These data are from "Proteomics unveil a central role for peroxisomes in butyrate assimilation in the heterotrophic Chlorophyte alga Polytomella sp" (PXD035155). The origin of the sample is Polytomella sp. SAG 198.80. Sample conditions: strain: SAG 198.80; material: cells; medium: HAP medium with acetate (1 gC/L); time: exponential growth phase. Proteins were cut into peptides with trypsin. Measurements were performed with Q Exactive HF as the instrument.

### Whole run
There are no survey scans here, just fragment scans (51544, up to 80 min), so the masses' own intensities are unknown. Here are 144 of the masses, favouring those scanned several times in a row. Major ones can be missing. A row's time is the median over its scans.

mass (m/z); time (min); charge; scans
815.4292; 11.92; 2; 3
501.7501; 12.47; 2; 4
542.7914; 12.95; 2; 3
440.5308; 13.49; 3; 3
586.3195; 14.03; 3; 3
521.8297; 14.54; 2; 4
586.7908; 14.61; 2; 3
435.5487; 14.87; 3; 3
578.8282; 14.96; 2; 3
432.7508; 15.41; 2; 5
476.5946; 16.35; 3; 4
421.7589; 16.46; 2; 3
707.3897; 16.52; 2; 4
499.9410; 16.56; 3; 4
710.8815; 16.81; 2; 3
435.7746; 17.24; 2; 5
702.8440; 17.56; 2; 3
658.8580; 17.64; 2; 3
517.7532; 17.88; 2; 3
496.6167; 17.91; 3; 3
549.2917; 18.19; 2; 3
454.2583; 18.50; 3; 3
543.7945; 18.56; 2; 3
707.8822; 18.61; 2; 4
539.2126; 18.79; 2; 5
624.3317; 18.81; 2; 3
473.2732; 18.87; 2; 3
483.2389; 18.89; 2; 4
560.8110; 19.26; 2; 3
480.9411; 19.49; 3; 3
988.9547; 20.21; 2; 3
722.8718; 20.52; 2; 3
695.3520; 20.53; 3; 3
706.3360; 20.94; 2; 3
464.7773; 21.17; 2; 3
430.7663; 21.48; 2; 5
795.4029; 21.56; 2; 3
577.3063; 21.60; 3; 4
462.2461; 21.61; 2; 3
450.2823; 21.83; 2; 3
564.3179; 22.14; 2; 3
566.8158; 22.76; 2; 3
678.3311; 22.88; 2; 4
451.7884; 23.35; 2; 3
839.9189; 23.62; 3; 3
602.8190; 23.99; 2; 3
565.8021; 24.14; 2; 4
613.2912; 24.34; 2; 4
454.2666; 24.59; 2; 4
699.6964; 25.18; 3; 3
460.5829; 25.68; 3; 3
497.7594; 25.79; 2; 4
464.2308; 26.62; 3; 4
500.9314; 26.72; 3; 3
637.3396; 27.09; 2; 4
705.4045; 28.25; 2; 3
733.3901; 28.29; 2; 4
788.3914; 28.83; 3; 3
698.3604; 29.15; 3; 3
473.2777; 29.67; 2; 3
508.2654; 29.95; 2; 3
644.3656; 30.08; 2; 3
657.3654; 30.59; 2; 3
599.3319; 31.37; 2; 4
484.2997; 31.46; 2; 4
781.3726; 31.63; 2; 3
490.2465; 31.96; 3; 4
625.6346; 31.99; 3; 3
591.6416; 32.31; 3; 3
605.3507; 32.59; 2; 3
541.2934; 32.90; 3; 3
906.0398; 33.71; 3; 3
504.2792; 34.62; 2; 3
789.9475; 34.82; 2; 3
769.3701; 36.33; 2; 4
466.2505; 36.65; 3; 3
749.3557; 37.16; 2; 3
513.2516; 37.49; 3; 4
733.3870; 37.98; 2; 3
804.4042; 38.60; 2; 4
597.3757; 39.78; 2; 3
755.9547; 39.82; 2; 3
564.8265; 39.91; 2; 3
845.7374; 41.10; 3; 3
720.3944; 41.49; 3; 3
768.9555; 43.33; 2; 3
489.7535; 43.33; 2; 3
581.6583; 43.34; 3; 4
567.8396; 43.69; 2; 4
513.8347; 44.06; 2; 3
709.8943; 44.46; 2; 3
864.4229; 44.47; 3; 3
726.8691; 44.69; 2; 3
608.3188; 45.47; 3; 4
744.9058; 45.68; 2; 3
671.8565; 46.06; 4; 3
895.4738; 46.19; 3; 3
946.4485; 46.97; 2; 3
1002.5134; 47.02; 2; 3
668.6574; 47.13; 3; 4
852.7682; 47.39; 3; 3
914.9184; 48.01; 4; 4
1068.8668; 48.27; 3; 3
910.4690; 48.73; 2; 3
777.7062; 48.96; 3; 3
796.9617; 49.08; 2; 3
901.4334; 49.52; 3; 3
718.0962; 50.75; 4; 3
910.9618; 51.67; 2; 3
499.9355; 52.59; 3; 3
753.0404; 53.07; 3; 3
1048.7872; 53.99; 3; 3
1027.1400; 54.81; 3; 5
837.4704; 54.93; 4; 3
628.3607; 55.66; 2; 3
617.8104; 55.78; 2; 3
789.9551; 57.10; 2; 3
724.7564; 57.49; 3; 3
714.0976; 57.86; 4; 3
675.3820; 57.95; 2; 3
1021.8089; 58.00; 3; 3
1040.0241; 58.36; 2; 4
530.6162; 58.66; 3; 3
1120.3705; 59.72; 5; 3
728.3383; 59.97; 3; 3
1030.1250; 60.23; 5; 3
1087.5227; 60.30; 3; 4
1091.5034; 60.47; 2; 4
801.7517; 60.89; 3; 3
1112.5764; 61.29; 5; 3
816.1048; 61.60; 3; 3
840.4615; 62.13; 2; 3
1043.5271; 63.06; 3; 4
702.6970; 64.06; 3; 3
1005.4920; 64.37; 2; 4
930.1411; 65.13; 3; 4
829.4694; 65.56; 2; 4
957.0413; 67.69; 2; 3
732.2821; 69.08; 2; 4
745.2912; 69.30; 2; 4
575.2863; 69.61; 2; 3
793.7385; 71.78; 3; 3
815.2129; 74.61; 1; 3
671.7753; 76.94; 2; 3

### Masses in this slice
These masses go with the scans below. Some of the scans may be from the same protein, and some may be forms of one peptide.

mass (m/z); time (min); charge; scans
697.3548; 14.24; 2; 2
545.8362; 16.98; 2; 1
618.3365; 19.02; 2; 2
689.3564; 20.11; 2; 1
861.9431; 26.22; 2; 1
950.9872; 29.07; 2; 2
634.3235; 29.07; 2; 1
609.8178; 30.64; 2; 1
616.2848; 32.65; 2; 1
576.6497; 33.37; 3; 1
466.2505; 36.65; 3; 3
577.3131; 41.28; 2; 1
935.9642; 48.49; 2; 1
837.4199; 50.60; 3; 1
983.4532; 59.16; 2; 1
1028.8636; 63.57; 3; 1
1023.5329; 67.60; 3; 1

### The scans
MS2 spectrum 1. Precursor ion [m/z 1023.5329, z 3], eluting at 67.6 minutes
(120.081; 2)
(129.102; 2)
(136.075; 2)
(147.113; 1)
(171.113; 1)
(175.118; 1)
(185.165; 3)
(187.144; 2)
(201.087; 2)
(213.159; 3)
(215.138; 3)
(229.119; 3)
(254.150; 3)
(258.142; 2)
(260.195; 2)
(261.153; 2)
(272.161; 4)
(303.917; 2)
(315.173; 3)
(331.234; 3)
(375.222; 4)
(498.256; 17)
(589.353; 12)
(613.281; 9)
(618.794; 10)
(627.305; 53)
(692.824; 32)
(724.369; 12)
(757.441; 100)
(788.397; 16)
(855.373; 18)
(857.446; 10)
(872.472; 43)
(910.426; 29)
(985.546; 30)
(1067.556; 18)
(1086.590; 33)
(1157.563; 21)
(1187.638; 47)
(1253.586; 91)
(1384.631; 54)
Rank 1: LVSSEKEFFADMVVEAVTTLDPATLDLK 90%
Fragment matches: 120.081 (F immonium), 129.102 (y1-H2O), 147.113 (y1), 171.113 (internal-AV), 185.165 (a2), 187.144 (internal-TL-CO), 201.087 (internal-EA), 213.159 (b2), 215.138 (internal-TL), 229.119 (internal-VE), 254.150 (internal-AVT-H2O), 258.142 (internal-EK), 260.195 (y2), 272.161 (internal-AVT), 375.222 (y3), 498.256 (b5-H2O), 589.353 (y5), 618.794 (b11-NH3++), 627.305 (b11++), 692.824 (b12++), 757.441 (y7), 872.472 (y8), 985.546 (y9), 1067.556 (b9), 1086.590 (y10), 1187.638 (y11), 1253.586 (b11), 1384.631 (b12)

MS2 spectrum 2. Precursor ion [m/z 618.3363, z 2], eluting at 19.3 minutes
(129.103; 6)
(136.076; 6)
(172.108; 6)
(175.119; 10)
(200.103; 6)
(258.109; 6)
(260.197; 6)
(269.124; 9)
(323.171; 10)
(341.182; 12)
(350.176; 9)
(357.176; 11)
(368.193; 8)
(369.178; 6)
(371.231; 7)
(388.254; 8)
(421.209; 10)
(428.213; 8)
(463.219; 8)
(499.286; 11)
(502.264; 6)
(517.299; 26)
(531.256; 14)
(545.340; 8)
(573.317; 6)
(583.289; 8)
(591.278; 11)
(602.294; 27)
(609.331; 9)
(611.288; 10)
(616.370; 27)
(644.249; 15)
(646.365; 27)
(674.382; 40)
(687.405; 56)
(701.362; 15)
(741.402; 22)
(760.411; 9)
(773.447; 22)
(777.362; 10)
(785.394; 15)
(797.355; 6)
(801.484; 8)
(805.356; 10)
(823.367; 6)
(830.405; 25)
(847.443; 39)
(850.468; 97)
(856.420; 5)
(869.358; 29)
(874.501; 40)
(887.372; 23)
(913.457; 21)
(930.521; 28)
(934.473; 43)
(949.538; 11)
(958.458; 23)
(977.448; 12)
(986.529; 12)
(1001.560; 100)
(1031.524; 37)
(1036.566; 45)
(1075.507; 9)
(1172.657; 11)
Rank 1: QASVYAVEQIK 99%
Fragment matches: 129.103 (y1-H2O), 136.076 (Y immonium), 172.108 (a2), 200.103 (b2), 260.197 (y2), 269.124 (b3-H2O), 357.176 (internal-VEQ), 368.193 (b4-H2O), 369.178 (b4-NH3), 371.231 (y3-NH3), 388.254 (y3), 421.209 (internal-ASVY), 428.213 (internal-AVEQ), 463.219 (internal-YAVE), 499.286 (y4-H2O), 517.299 (y4), 531.256 (b5-H2O), 602.294 (b6-H2O), 609.331 (prec-H2O++), 616.370 (y5), 687.405 (y6), 701.362 (b7-H2O), 830.405 (b8-H2O), 850.468 (y7), 949.538 (y8), 958.458 (b9-H2O), 1036.566 (y9)

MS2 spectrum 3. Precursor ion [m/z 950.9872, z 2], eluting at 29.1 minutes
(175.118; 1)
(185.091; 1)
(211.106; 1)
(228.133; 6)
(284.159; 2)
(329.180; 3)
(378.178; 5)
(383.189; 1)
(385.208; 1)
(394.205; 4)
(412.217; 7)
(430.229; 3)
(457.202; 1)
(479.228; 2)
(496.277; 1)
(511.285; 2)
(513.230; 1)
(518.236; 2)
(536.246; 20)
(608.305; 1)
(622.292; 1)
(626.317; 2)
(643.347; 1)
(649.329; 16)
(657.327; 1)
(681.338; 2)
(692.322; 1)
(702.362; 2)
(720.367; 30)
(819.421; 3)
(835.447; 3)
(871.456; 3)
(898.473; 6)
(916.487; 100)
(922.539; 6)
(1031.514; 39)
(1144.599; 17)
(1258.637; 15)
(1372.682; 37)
Rank 1: VQTTVNNLDPVALGTC(cam)AK 99%
Fragment matches: 211.106 (b2-NH3), 228.133 (b2), 329.180 (b3), 378.178 (y3), 383.189 (internal-DPVA), 412.217 (b4-H2O), 430.229 (b4), 457.202 (internal-NNLD), 479.228 (y4), 511.285 (b5-H2O), 518.236 (y5-H2O), 536.246 (y5), 626.317 (b6-NH3), 649.329 (y6), 702.362 (y7-H2O), 720.367 (y7), 898.473 (y9-H2O), 916.487 (y9), 1031.514 (y10), 1144.599 (y11), 1258.637 (y12), 1372.682 (y13)

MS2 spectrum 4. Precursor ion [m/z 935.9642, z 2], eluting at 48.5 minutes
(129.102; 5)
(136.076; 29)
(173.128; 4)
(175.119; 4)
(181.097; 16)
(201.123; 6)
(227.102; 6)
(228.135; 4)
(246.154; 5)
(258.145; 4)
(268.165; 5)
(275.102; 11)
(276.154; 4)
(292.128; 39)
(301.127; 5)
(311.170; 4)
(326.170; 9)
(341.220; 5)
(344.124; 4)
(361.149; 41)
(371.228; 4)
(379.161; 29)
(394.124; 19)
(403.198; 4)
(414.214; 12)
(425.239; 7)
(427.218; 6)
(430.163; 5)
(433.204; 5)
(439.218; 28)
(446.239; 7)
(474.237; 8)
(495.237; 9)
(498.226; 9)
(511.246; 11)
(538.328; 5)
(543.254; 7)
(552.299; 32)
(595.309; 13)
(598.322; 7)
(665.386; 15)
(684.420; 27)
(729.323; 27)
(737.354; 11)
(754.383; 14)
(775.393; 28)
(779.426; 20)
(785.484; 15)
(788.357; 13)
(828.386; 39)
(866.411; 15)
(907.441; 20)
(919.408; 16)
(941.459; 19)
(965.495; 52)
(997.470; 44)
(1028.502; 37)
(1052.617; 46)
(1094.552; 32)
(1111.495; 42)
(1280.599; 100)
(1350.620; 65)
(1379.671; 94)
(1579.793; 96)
Rank 1: YQSIVDAEWNIIYEK 99%
Fragment matches: 129.102 (y1-H2O), 136.076 (Y immonium), 173.128 (internal-SI-CO), 201.123 (internal-SI), 228.135 (internal-NI), 258.145 (y2-H2O), 275.102 (b2-NH3), 276.154 (y2), 292.128 (b2), 301.127 (internal-WN), 341.220 (internal-NII), 361.149 (b3-H2O), 379.161 (b3), 414.214 (internal-WNI), 439.218 (y3), 474.237 (b4-H2O), 543.254 (internal-EWNI), 552.299 (y4), 665.386 (y5), 779.426 (y6), 965.495 (y7), 1094.552 (y8), 1280.599 (y10), 1379.671 (y11), 1579.793 (y13)

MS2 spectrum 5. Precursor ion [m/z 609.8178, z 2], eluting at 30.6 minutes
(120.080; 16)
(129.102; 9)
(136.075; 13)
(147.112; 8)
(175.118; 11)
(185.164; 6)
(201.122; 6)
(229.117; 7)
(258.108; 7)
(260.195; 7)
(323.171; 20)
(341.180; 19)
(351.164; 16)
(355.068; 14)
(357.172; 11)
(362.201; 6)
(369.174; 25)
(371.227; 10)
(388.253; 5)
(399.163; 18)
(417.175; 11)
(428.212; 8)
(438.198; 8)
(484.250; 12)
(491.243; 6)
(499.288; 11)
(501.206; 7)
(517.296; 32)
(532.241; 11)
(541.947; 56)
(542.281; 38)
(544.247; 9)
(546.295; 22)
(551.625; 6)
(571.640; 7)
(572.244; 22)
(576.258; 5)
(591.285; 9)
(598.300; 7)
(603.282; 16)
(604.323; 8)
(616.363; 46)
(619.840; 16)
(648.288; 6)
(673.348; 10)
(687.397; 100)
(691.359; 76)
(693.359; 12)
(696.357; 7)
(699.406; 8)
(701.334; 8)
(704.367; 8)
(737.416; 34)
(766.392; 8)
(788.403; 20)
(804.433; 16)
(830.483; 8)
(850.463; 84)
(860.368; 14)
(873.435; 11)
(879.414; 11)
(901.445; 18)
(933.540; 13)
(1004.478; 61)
Against scan 2, the neutral mass is about 17.04 Da lighter. Shared peaks include scan 2's y2, y3, y4, y5, y6 and y7.
Rank 1: (pyro)-QASVYAVEQIK 99%
Fragment matches: 129.102 (y1-H2O), 136.075 (Y immonium), 147.112 (y1), 260.195 (y2), 341.180 (a4), 351.164 (b4-H2O), 357.172 (internal-VEQ), 369.174 (b4), 371.227 (y3-NH3), 388.253 (y3), 428.212 (internal-AVEQ), 499.288 (y4-H2O), 517.296 (y4), 532.241 (b5), 616.363 (y5), 687.397 (y6), 850.463 (y7)

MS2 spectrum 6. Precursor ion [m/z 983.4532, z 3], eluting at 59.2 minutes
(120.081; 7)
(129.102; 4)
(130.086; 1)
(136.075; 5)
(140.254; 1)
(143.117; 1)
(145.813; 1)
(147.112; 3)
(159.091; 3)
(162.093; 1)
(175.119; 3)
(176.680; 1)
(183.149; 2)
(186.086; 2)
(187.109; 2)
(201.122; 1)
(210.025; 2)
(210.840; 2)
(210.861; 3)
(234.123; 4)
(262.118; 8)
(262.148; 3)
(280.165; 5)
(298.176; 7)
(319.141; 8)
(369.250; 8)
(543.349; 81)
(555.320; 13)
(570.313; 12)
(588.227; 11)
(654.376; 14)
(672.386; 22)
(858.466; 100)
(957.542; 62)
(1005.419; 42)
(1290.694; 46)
Rank 1: NFGVDVNSGDIC(cam)DTYDAFVWEPSLVK isolated at M+1 90%
Fragment matches: 120.081 (F immonium), 129.102 (y1-H2O), 130.086 (y1-NH3), 136.075 (Y immonium), 147.112 (y1), 159.091 (W immonium), 201.122 (internal-SL), 234.123 (a2), 262.118 (b2), 280.165 (internal-PSL-H2O), 298.176 (internal-PSL), 319.141 (b3), 543.349 (y5), 654.376 (y6-H2O), 672.386 (y6), 858.466 (y7), 957.542 (y8), 1005.419 (b10), 1290.694 (y11)

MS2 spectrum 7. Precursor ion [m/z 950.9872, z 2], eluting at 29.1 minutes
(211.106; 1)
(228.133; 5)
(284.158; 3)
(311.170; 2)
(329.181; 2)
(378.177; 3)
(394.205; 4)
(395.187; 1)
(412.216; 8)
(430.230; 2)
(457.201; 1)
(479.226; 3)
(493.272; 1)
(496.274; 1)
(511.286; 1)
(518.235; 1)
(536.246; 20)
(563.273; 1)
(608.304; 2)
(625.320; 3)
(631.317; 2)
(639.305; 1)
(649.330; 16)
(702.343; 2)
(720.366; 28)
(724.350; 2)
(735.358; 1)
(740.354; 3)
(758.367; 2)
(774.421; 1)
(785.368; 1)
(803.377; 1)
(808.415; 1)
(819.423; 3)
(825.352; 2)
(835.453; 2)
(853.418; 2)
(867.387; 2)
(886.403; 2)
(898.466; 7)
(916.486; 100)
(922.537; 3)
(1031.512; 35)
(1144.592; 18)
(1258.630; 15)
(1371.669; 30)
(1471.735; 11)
Same precursor as scan 3 and at about the same time. Shared peaks include that scan's y4, y5, y6, y7, y9, y10, y11 and y12.
Rank 1: VQTTVNNLDPVALGTC(cam)AK 99%
Fragment matches: 211.106 (b2-NH3), 228.133 (b2), 311.170 (b3-H2O), 329.181 (b3), 378.177 (y3), 412.216 (b4-H2O), 430.230 (b4), 457.201 (internal-NNLD), 479.226 (y4), 511.286 (b5-H2O), 518.235 (y5-H2O), 536.246 (y5), 625.320 (b6-H2O), 631.317 (y6-H2O), 649.330 (y6), 720.366 (y7), 740.354 (b7-NH3), 819.423 (y8), 898.466 (y9-H2O), 916.486 (y9), 1031.512 (y10), 1144.592 (y11), 1258.630 (y12), 1471.735 (y14)

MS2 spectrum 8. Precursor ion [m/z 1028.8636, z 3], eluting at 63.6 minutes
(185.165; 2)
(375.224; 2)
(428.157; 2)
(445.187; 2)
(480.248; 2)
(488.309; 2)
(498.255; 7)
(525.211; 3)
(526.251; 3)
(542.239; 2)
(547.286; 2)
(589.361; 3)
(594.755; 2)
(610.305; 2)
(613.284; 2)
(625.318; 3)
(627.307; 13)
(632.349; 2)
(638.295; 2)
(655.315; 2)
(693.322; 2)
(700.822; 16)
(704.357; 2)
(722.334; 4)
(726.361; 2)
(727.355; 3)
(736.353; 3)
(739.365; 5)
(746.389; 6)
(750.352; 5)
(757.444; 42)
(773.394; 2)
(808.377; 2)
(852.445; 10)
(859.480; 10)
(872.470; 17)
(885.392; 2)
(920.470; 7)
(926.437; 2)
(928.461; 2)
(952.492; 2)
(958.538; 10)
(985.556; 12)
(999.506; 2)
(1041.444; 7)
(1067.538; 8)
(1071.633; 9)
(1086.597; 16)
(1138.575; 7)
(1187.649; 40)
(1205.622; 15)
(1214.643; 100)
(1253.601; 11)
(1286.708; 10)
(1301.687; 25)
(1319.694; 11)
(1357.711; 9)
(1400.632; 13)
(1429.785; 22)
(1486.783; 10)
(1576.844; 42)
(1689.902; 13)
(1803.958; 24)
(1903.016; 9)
Relative to scan 1, the neutral mass is about 15.99 Da heavier. Shared peaks include that scan's b11++, y3, y5, y7, y8, y9, y10 and y11. Shifted by that mass, divided by the ion's charge: scan 1's b12 to 1400.632, b12++ to 700.822.
Rank 1: LVSSEKEFFADM(ox)VVEAVTTLDPATLDLK 99%
Fragment matches: 185.165 (a2), 375.224 (y3), 488.309 (y4), 498.255 (b5-H2O), 589.361 (y5), 627.307 (b11++), 700.822 (b12++), 750.352 (b13++), 757.444 (y7), 773.394 (b7), 872.470 (y8), 920.470 (b8), 985.556 (y9), 1067.538 (b9), 1086.597 (y10), 1138.575 (b10), 1187.649 (y11), 1253.601 (b11), 1286.708 (y12), 1400.632 (b12), 1486.783 (y14)

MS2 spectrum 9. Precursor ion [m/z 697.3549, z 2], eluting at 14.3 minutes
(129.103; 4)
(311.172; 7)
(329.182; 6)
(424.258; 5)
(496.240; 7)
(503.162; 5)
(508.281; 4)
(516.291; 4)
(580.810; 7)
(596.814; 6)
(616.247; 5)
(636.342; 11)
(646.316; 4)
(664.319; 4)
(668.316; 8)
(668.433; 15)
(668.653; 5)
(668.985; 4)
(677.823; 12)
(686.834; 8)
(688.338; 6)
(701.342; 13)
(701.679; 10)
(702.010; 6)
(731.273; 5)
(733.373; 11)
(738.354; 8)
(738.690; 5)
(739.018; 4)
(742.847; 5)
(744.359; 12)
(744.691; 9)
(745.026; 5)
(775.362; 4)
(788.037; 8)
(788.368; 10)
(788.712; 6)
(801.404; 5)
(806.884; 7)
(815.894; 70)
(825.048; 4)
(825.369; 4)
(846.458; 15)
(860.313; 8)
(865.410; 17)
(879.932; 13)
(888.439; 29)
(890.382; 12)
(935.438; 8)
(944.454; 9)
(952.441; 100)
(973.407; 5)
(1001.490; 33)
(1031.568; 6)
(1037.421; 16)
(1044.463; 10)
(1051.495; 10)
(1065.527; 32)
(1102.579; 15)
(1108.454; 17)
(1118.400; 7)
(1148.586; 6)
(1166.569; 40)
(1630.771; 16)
Rank 1: GAVTISNDGATIM(ox)K 90%
Fragment matches: 129.103 (y1-H2O), 311.172 (b4-H2O), 329.182 (b4), 424.258 (b5-H2O), 508.281 (y4), 636.342 (y6), 865.410 (y8), 888.439 (y9-CH4SO), 952.441 (y9), 1065.527 (y10), 1102.579 (y11-CH4SO), 1166.569 (y11)

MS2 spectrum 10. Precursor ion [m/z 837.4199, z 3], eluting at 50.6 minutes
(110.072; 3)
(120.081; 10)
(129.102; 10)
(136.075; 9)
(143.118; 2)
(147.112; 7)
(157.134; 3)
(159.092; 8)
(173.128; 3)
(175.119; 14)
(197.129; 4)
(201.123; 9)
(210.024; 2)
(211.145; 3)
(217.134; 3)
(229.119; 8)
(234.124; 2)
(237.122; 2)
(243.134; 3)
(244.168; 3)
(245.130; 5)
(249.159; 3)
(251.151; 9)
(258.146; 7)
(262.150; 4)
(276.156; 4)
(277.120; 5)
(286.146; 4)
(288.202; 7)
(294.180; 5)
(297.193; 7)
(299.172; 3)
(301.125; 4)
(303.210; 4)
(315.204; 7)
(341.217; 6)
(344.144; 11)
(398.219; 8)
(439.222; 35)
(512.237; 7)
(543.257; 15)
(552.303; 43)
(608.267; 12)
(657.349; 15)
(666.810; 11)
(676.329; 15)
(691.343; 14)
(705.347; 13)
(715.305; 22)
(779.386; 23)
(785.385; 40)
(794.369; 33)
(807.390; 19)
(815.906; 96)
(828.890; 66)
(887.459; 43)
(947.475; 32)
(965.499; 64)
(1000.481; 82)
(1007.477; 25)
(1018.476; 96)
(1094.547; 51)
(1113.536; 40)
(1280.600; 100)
Against scan 4, this peptide measures about 639.32 Da heavier. Recurring here: that scan's y2, y3, y4, y7, y8 and y10. Shifted by that mass: that scan's b3 to 1018.476 (b9 here).
Rank 1: LDDPAKYQSIVDAEWNIIYEK 99%
Fragment matches: 129.102 (y1-H2O), 136.075 (Y immonium), 147.112 (y1), 159.092 (W immonium), 201.123 (a2), 229.119 (b2), 258.146 (y2-H2O), 276.156 (y2), 297.193 (internal-PAK), 341.217 (internal-NII), 344.144 (b3), 439.222 (y3), 512.237 (b5), 543.257 (internal-EWNI), 552.303 (y4), 785.385 (b7-H2O), 965.499 (y7), 1000.481 (b9-H2O), 1018.476 (b9), 1094.547 (y8), 1113.536 (b10-H2O), 1280.600 (y10)

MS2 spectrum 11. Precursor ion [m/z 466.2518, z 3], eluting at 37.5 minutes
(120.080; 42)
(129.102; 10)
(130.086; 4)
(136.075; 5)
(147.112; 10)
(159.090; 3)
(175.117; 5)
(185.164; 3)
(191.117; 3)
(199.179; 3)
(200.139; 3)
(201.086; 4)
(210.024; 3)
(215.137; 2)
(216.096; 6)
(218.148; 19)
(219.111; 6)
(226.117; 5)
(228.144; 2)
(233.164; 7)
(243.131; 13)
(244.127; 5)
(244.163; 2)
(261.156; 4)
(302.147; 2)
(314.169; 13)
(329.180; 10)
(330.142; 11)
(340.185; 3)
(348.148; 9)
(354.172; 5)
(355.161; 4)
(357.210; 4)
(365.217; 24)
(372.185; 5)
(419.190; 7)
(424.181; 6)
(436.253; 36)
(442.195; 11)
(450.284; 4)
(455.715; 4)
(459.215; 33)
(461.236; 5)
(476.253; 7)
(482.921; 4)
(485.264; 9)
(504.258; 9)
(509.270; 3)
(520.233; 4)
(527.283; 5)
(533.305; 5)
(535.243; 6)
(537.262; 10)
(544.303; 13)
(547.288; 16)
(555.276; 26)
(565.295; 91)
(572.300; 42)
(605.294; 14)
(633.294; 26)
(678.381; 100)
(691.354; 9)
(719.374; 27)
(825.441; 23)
Rank 1: DKSQLFIEAFAK 98%
Fragment matches: 120.080 (F immonium), 129.102 (y1-H2O), 130.086 (y1-NH3), 147.112 (y1), 191.117 (internal-AF-CO), 200.139 (y2-H2O), 201.086 (internal-EA), 215.137 (internal-IE-CO), 216.096 (internal-SQ), 218.148 (y2), 219.111 (internal-AF), 226.117 (b2-H2O), 233.164 (internal-LF-CO), 243.131 (internal-IE), 244.127 (b2), 261.156 (internal-LF), 314.169 (internal-IEA), 329.180 (internal-SQL), 365.217 (y3), 419.190 (internal-EAFA), 436.253 (y4), 442.195 (b4-NH3), 459.215 (b4), 461.236 (internal-FIEA), 544.303 (a5), 547.288 (y5-H2O), 555.276 (b5-NH3), 565.295 (y5), 572.300 (b5), 678.381 (y6), 719.374 (b6), 825.441 (y7)

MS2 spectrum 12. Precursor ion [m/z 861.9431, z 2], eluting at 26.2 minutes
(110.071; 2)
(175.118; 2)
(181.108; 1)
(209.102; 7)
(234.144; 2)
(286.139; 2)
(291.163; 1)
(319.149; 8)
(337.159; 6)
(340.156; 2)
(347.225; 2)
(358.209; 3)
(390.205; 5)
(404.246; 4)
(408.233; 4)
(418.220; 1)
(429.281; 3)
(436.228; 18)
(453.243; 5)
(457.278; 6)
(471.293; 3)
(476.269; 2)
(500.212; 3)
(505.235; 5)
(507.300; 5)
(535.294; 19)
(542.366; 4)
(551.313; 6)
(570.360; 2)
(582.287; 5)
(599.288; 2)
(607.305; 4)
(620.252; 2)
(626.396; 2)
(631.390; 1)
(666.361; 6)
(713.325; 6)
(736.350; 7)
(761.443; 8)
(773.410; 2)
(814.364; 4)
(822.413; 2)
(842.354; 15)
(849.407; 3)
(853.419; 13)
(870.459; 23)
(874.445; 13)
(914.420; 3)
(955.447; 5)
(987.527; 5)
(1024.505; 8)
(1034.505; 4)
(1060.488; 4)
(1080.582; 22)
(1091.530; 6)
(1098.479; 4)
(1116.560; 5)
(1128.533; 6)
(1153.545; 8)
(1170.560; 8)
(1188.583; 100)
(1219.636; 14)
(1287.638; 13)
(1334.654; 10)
Rank 1: HAQVVPGGGAIEMELSK 99%
Fragment matches: 110.071 (H immonium), 181.108 (a2), 209.102 (b2), 234.144 (y2), 319.149 (b3-H2O), 337.159 (b3), 340.156 (internal-PGGGA), 347.225 (y3), 408.233 (a4), 418.220 (b4-H2O), 436.228 (b4), 453.243 (internal-PGGGAI), 476.269 (y4), 507.300 (a5), 535.294 (b5), 607.305 (y5), 736.350 (y6), 853.419 (prec-NH3++), 874.445 (b10), 987.527 (b11), 1034.505 (y10), 1091.530 (y11), 1116.560 (b12), 1170.560 (y12-H2O), 1188.583 (y12), 1287.638 (y13)

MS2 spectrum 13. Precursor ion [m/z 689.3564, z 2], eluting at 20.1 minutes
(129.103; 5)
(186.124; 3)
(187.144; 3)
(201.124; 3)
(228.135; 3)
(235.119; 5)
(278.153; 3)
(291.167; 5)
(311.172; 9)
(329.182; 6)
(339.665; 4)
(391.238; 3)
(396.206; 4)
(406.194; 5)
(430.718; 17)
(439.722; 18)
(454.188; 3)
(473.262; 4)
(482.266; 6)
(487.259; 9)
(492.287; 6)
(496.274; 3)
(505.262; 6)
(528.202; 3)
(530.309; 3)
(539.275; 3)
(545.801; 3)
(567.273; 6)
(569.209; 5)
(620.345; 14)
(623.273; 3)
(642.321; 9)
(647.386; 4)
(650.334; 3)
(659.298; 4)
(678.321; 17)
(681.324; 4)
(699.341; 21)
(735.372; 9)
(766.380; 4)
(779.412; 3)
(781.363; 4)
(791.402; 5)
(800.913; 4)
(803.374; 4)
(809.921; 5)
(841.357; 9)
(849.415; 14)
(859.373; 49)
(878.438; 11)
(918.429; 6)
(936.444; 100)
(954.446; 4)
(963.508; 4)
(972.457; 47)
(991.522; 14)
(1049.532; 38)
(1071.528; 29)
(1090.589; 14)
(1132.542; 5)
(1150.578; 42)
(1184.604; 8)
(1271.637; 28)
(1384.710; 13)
Compared with scan 9, the neutral mass is about 16.00 Da lighter. Recurring here: scan 9's b4. Moved by the same mass: that scan's y4 to 492.287, y6 to 620.345, y8 to 849.415, y9 to 936.444, y10 to 1049.532.
Rank 1: GAVTISNDGATIMK 99%
Fragment matches: 129.103 (y1-H2O), 228.135 (b3), 278.153 (y2), 311.172 (b4-H2O), 329.182 (b4), 391.238 (y3), 492.287 (y4), 620.345 (y6), 735.372 (y7), 849.415 (y8), 918.429 (y9-H2O), 936.444 (y9), 1049.532 (y10), 1150.578 (y11)

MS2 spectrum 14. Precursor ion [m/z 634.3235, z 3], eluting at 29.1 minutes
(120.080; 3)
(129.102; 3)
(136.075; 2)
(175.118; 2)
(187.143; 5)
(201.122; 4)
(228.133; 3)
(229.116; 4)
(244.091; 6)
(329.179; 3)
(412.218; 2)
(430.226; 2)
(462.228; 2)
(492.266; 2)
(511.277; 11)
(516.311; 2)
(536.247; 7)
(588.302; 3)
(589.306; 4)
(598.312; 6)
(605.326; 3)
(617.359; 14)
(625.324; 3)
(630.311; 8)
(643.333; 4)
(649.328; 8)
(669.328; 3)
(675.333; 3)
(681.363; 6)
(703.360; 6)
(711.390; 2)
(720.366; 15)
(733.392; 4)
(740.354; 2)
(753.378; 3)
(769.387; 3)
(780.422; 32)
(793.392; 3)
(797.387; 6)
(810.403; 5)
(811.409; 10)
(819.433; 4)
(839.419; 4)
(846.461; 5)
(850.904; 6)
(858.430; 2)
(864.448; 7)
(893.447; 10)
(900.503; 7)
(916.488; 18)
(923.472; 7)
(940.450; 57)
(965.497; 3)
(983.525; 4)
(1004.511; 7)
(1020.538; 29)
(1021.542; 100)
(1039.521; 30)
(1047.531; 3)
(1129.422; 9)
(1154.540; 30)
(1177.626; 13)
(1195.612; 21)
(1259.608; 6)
Same neutral mass as scan 3, at another charge and at about the same time. Shared peaks include that scan's b2, b3, b4, y5, y6, y7 and y9.
Rank 1: VQTTVNNLDPVALGTC(cam)AK 90%
Fragment matches: 129.102 (y1-H2O), 201.122 (y2-NH3), 228.133 (b2), 329.179 (b3), 412.218 (b4-H2O), 430.226 (b4), 536.247 (y5), 625.324 (b6-H2O), 643.333 (b6), 649.328 (y6), 720.366 (y7), 740.354 (b7-NH3), 819.433 (y8), 916.488 (y9)

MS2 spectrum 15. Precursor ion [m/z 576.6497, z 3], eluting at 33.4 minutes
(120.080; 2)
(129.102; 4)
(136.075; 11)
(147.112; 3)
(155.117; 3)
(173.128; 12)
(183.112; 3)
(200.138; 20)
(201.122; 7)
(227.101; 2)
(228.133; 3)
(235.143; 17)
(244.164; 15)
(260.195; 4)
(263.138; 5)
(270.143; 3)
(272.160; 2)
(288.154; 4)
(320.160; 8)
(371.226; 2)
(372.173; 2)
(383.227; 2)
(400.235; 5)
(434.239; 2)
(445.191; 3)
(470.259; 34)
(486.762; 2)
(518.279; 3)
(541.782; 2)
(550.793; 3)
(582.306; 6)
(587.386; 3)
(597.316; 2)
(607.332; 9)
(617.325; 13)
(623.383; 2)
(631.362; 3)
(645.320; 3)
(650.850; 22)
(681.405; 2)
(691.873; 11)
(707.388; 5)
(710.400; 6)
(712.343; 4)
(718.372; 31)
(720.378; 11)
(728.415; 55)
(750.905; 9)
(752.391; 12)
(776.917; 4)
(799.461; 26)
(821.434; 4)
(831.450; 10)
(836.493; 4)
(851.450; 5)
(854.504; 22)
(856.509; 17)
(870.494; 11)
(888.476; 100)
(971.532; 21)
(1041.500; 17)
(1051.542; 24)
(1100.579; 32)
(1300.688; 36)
Rank 1: NISISLEDKPLEEIK 99%
Fragment matches: 129.102 (y1-H2O), 147.112 (y1), 200.138 (a2), 228.133 (b2), 260.195 (y2), 270.143 (internal-SIS-H2O), 288.154 (internal-SIS), 371.226 (y3-H2O), 372.173 (internal-LEE), 445.191 (internal-SLED), 518.279 (y4), 541.782 (y9-H2O++), 550.793 (y9++), 582.306 (internal-PLEEI), 597.316 (b11-NH3++), 607.332 (y10++), 631.362 (y5), 650.850 (y11++), 707.388 (y12++), 710.400 (y6-H2O), 728.415 (y6), 750.905 (y13++), 856.509 (y7), 971.532 (y8), 1100.579 (y9), 1300.688 (y11)

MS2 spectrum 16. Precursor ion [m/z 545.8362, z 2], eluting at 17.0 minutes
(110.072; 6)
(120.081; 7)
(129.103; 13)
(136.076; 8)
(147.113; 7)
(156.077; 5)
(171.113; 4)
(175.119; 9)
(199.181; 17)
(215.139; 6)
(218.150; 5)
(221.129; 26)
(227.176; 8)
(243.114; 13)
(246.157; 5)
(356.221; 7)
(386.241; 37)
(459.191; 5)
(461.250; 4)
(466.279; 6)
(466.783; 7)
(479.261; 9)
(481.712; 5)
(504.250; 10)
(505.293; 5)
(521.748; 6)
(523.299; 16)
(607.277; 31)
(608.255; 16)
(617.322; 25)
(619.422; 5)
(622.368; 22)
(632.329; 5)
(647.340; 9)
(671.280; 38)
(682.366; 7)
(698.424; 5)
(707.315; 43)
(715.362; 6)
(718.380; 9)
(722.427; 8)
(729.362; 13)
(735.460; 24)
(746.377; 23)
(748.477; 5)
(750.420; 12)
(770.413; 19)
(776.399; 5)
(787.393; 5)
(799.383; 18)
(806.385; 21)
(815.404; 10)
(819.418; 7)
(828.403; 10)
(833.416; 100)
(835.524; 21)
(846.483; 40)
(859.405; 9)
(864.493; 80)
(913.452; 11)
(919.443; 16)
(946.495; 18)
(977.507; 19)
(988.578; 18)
Rank 1: LLEIVHPAAK 99%
Fragment matches: 110.072 (H immonium), 129.103 (y1-H2O), 147.113 (y1), 199.181 (a2), 218.150 (y2), 227.176 (b2), 356.221 (b3), 386.241 (y4), 479.261 (internal-EIVH), 523.299 (y5), 622.368 (y6), 846.483 (y8-H2O), 864.493 (y8)

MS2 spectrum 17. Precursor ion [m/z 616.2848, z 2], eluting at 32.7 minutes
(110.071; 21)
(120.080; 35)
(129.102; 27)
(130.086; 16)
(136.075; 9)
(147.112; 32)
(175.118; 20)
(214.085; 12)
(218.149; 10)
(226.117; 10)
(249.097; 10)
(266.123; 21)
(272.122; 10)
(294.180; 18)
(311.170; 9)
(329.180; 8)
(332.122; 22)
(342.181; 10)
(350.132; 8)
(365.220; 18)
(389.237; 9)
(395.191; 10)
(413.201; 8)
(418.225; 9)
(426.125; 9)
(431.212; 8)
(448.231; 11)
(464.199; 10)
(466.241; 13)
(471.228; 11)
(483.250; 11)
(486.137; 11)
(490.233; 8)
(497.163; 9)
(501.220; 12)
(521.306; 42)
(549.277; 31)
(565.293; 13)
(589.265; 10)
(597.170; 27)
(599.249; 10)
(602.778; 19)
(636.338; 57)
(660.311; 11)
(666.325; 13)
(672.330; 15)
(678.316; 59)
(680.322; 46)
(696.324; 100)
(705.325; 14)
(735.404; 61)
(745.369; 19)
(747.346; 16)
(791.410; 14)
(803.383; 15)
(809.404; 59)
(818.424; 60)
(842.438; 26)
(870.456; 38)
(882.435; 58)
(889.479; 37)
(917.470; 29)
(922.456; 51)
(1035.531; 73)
Rank 1: DSFM(ox)VDGVAFK 99%
Fragment matches: 120.080 (F immonium), 129.102 (y1-H2O), 130.086 (y1-NH3), 147.112 (y1), 272.122 (internal-VDG), 294.180 (y2), 332.122 (b3-H2O), 350.132 (b3), 365.220 (y3), 497.163 (b4), 521.306 (y5), 636.338 (y6), 735.404 (y7), 882.435 (y8)

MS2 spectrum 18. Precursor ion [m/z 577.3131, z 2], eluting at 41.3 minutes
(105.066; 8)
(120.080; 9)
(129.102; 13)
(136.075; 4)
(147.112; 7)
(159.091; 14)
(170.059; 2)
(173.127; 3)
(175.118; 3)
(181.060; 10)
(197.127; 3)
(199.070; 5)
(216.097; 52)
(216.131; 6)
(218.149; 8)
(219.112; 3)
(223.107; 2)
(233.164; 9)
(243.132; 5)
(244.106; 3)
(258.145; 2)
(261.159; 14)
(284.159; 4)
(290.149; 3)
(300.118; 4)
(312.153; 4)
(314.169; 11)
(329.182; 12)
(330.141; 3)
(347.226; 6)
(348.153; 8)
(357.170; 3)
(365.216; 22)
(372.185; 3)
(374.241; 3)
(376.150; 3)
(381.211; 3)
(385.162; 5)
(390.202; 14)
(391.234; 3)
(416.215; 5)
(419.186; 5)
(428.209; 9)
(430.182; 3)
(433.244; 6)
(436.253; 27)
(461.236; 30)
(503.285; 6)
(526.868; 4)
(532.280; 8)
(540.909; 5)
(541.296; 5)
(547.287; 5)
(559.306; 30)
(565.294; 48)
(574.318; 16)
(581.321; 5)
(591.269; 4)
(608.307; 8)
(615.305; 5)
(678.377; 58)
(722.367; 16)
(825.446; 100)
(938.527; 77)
Against scan 11, this peptide measures about 243.12 Da lighter. Shared peaks include scan 11's y1, y2, y3, y4, y5, y6 and y7. Shifted by that mass: scan 11's b4 to 216.097 (b2 here), b5 to 329.182 (b3 here).
Rank 1: SQLFIEAFAK 99%
Fragment matches: 120.080 (F immonium), 129.102 (y1-H2O), 147.112 (y1), 199.070 (b2-NH3), 216.097 (b2), 218.149 (y2), 219.112 (internal-AF), 233.164 (internal-LF-CO), 243.132 (internal-IE), 261.159 (internal-LF), 290.149 (internal-AFA), 312.153 (b3-NH3), 314.169 (internal-IEA), 329.182 (b3), 330.141 (internal-EAF-H2O), 348.153 (internal-EAF), 365.216 (y3), 374.241 (internal-LFI), 390.202 (internal-FIE), 436.253 (y4), 461.236 (internal-FIEA), 503.285 (internal-LFIE), 547.287 (y5-H2O), 565.294 (y5), 678.377 (y6), 825.446 (y7), 938.527 (y8)

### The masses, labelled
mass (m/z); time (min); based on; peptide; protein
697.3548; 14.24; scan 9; GAVTISNDGATIM(ox)K; T-complex protein 1 subunit eta (A0A7S0UPR3)
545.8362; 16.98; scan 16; LLEIVHPAAK; T-complex protein 1 subunit eta (A0A7S0UPR3)
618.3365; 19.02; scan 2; QASVYAVEQIK; T-complex protein 1 subunit eta (A0A7S0UPR3)
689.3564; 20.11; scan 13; GAVTISNDGATIMK; T-complex protein 1 subunit eta (A0A7S0UPR3)
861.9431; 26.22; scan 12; HAQVVPGGGAIEMELSK; T-complex protein 1 subunit eta (A0A7S0UPR3)
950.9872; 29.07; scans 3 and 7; VQTTVNNLDPVALGTC(cam)AK; T-complex protein 1 subunit eta (A0A7S0UPR3)
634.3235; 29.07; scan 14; VQTTVNNLDPVALGTC(cam)AK; T-complex protein 1 subunit eta (A0A7S0UPR3)
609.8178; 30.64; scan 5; (pyro)-QASVYAVEQIK; T-complex protein 1 subunit eta (A0A7S0UPR3)
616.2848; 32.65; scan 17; DSFM(ox)VDGVAFK; T-complex protein 1 subunit eta (A0A7S0UPR3)
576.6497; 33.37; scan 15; NISISLEDKPLEEIK; T-complex protein 1 subunit eta (A0A7S0UPR3)
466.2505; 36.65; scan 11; DKSQLFIEAFAK; T-complex protein 1 subunit eta (A0A7S0UPR3)
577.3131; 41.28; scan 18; SQLFIEAFAK; T-complex protein 1 subunit eta (A0A7S0UPR3)
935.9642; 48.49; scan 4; YQSIVDAEWNIIYEK; T-complex protein 1 subunit eta (A0A7S0UPR3)
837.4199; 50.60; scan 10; LDDPAKYQSIVDAEWNIIYEK; T-complex protein 1 subunit eta (A0A7S0UPR3)
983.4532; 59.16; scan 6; NFGVDVNSGDIC(cam)DTYDAFVWEPSLVK isolated at M+1; T-complex protein 1 subunit eta (A0A7S0UPR3)
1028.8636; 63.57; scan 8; LVSSEKEFFADM(ox)VVEAVTTLDPATLDLK; T-complex protein 1 subunit eta (A0A7S0UPR3)
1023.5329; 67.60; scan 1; LVSSEKEFFADMVVEAVTTLDPATLDLK; T-complex protein 1 subunit eta (A0A7S0UPR3)

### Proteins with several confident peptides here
- Scans 1, 2, 3, 4, 5, 6, 7, 8, 9, 10, 11, 12, 13, 14, 15, 16, 17 and 18: 13 peptides of T-complex protein 1 subunit eta (PPAR00522_LOCUS4952, A0A7S0UPR3, Polytomella parva). These scans cover residues 59-82, 132-157, 172-199, 213-223, 263-283, 336-353, 408-424, 435-446 and 483-508 of its 567 residues.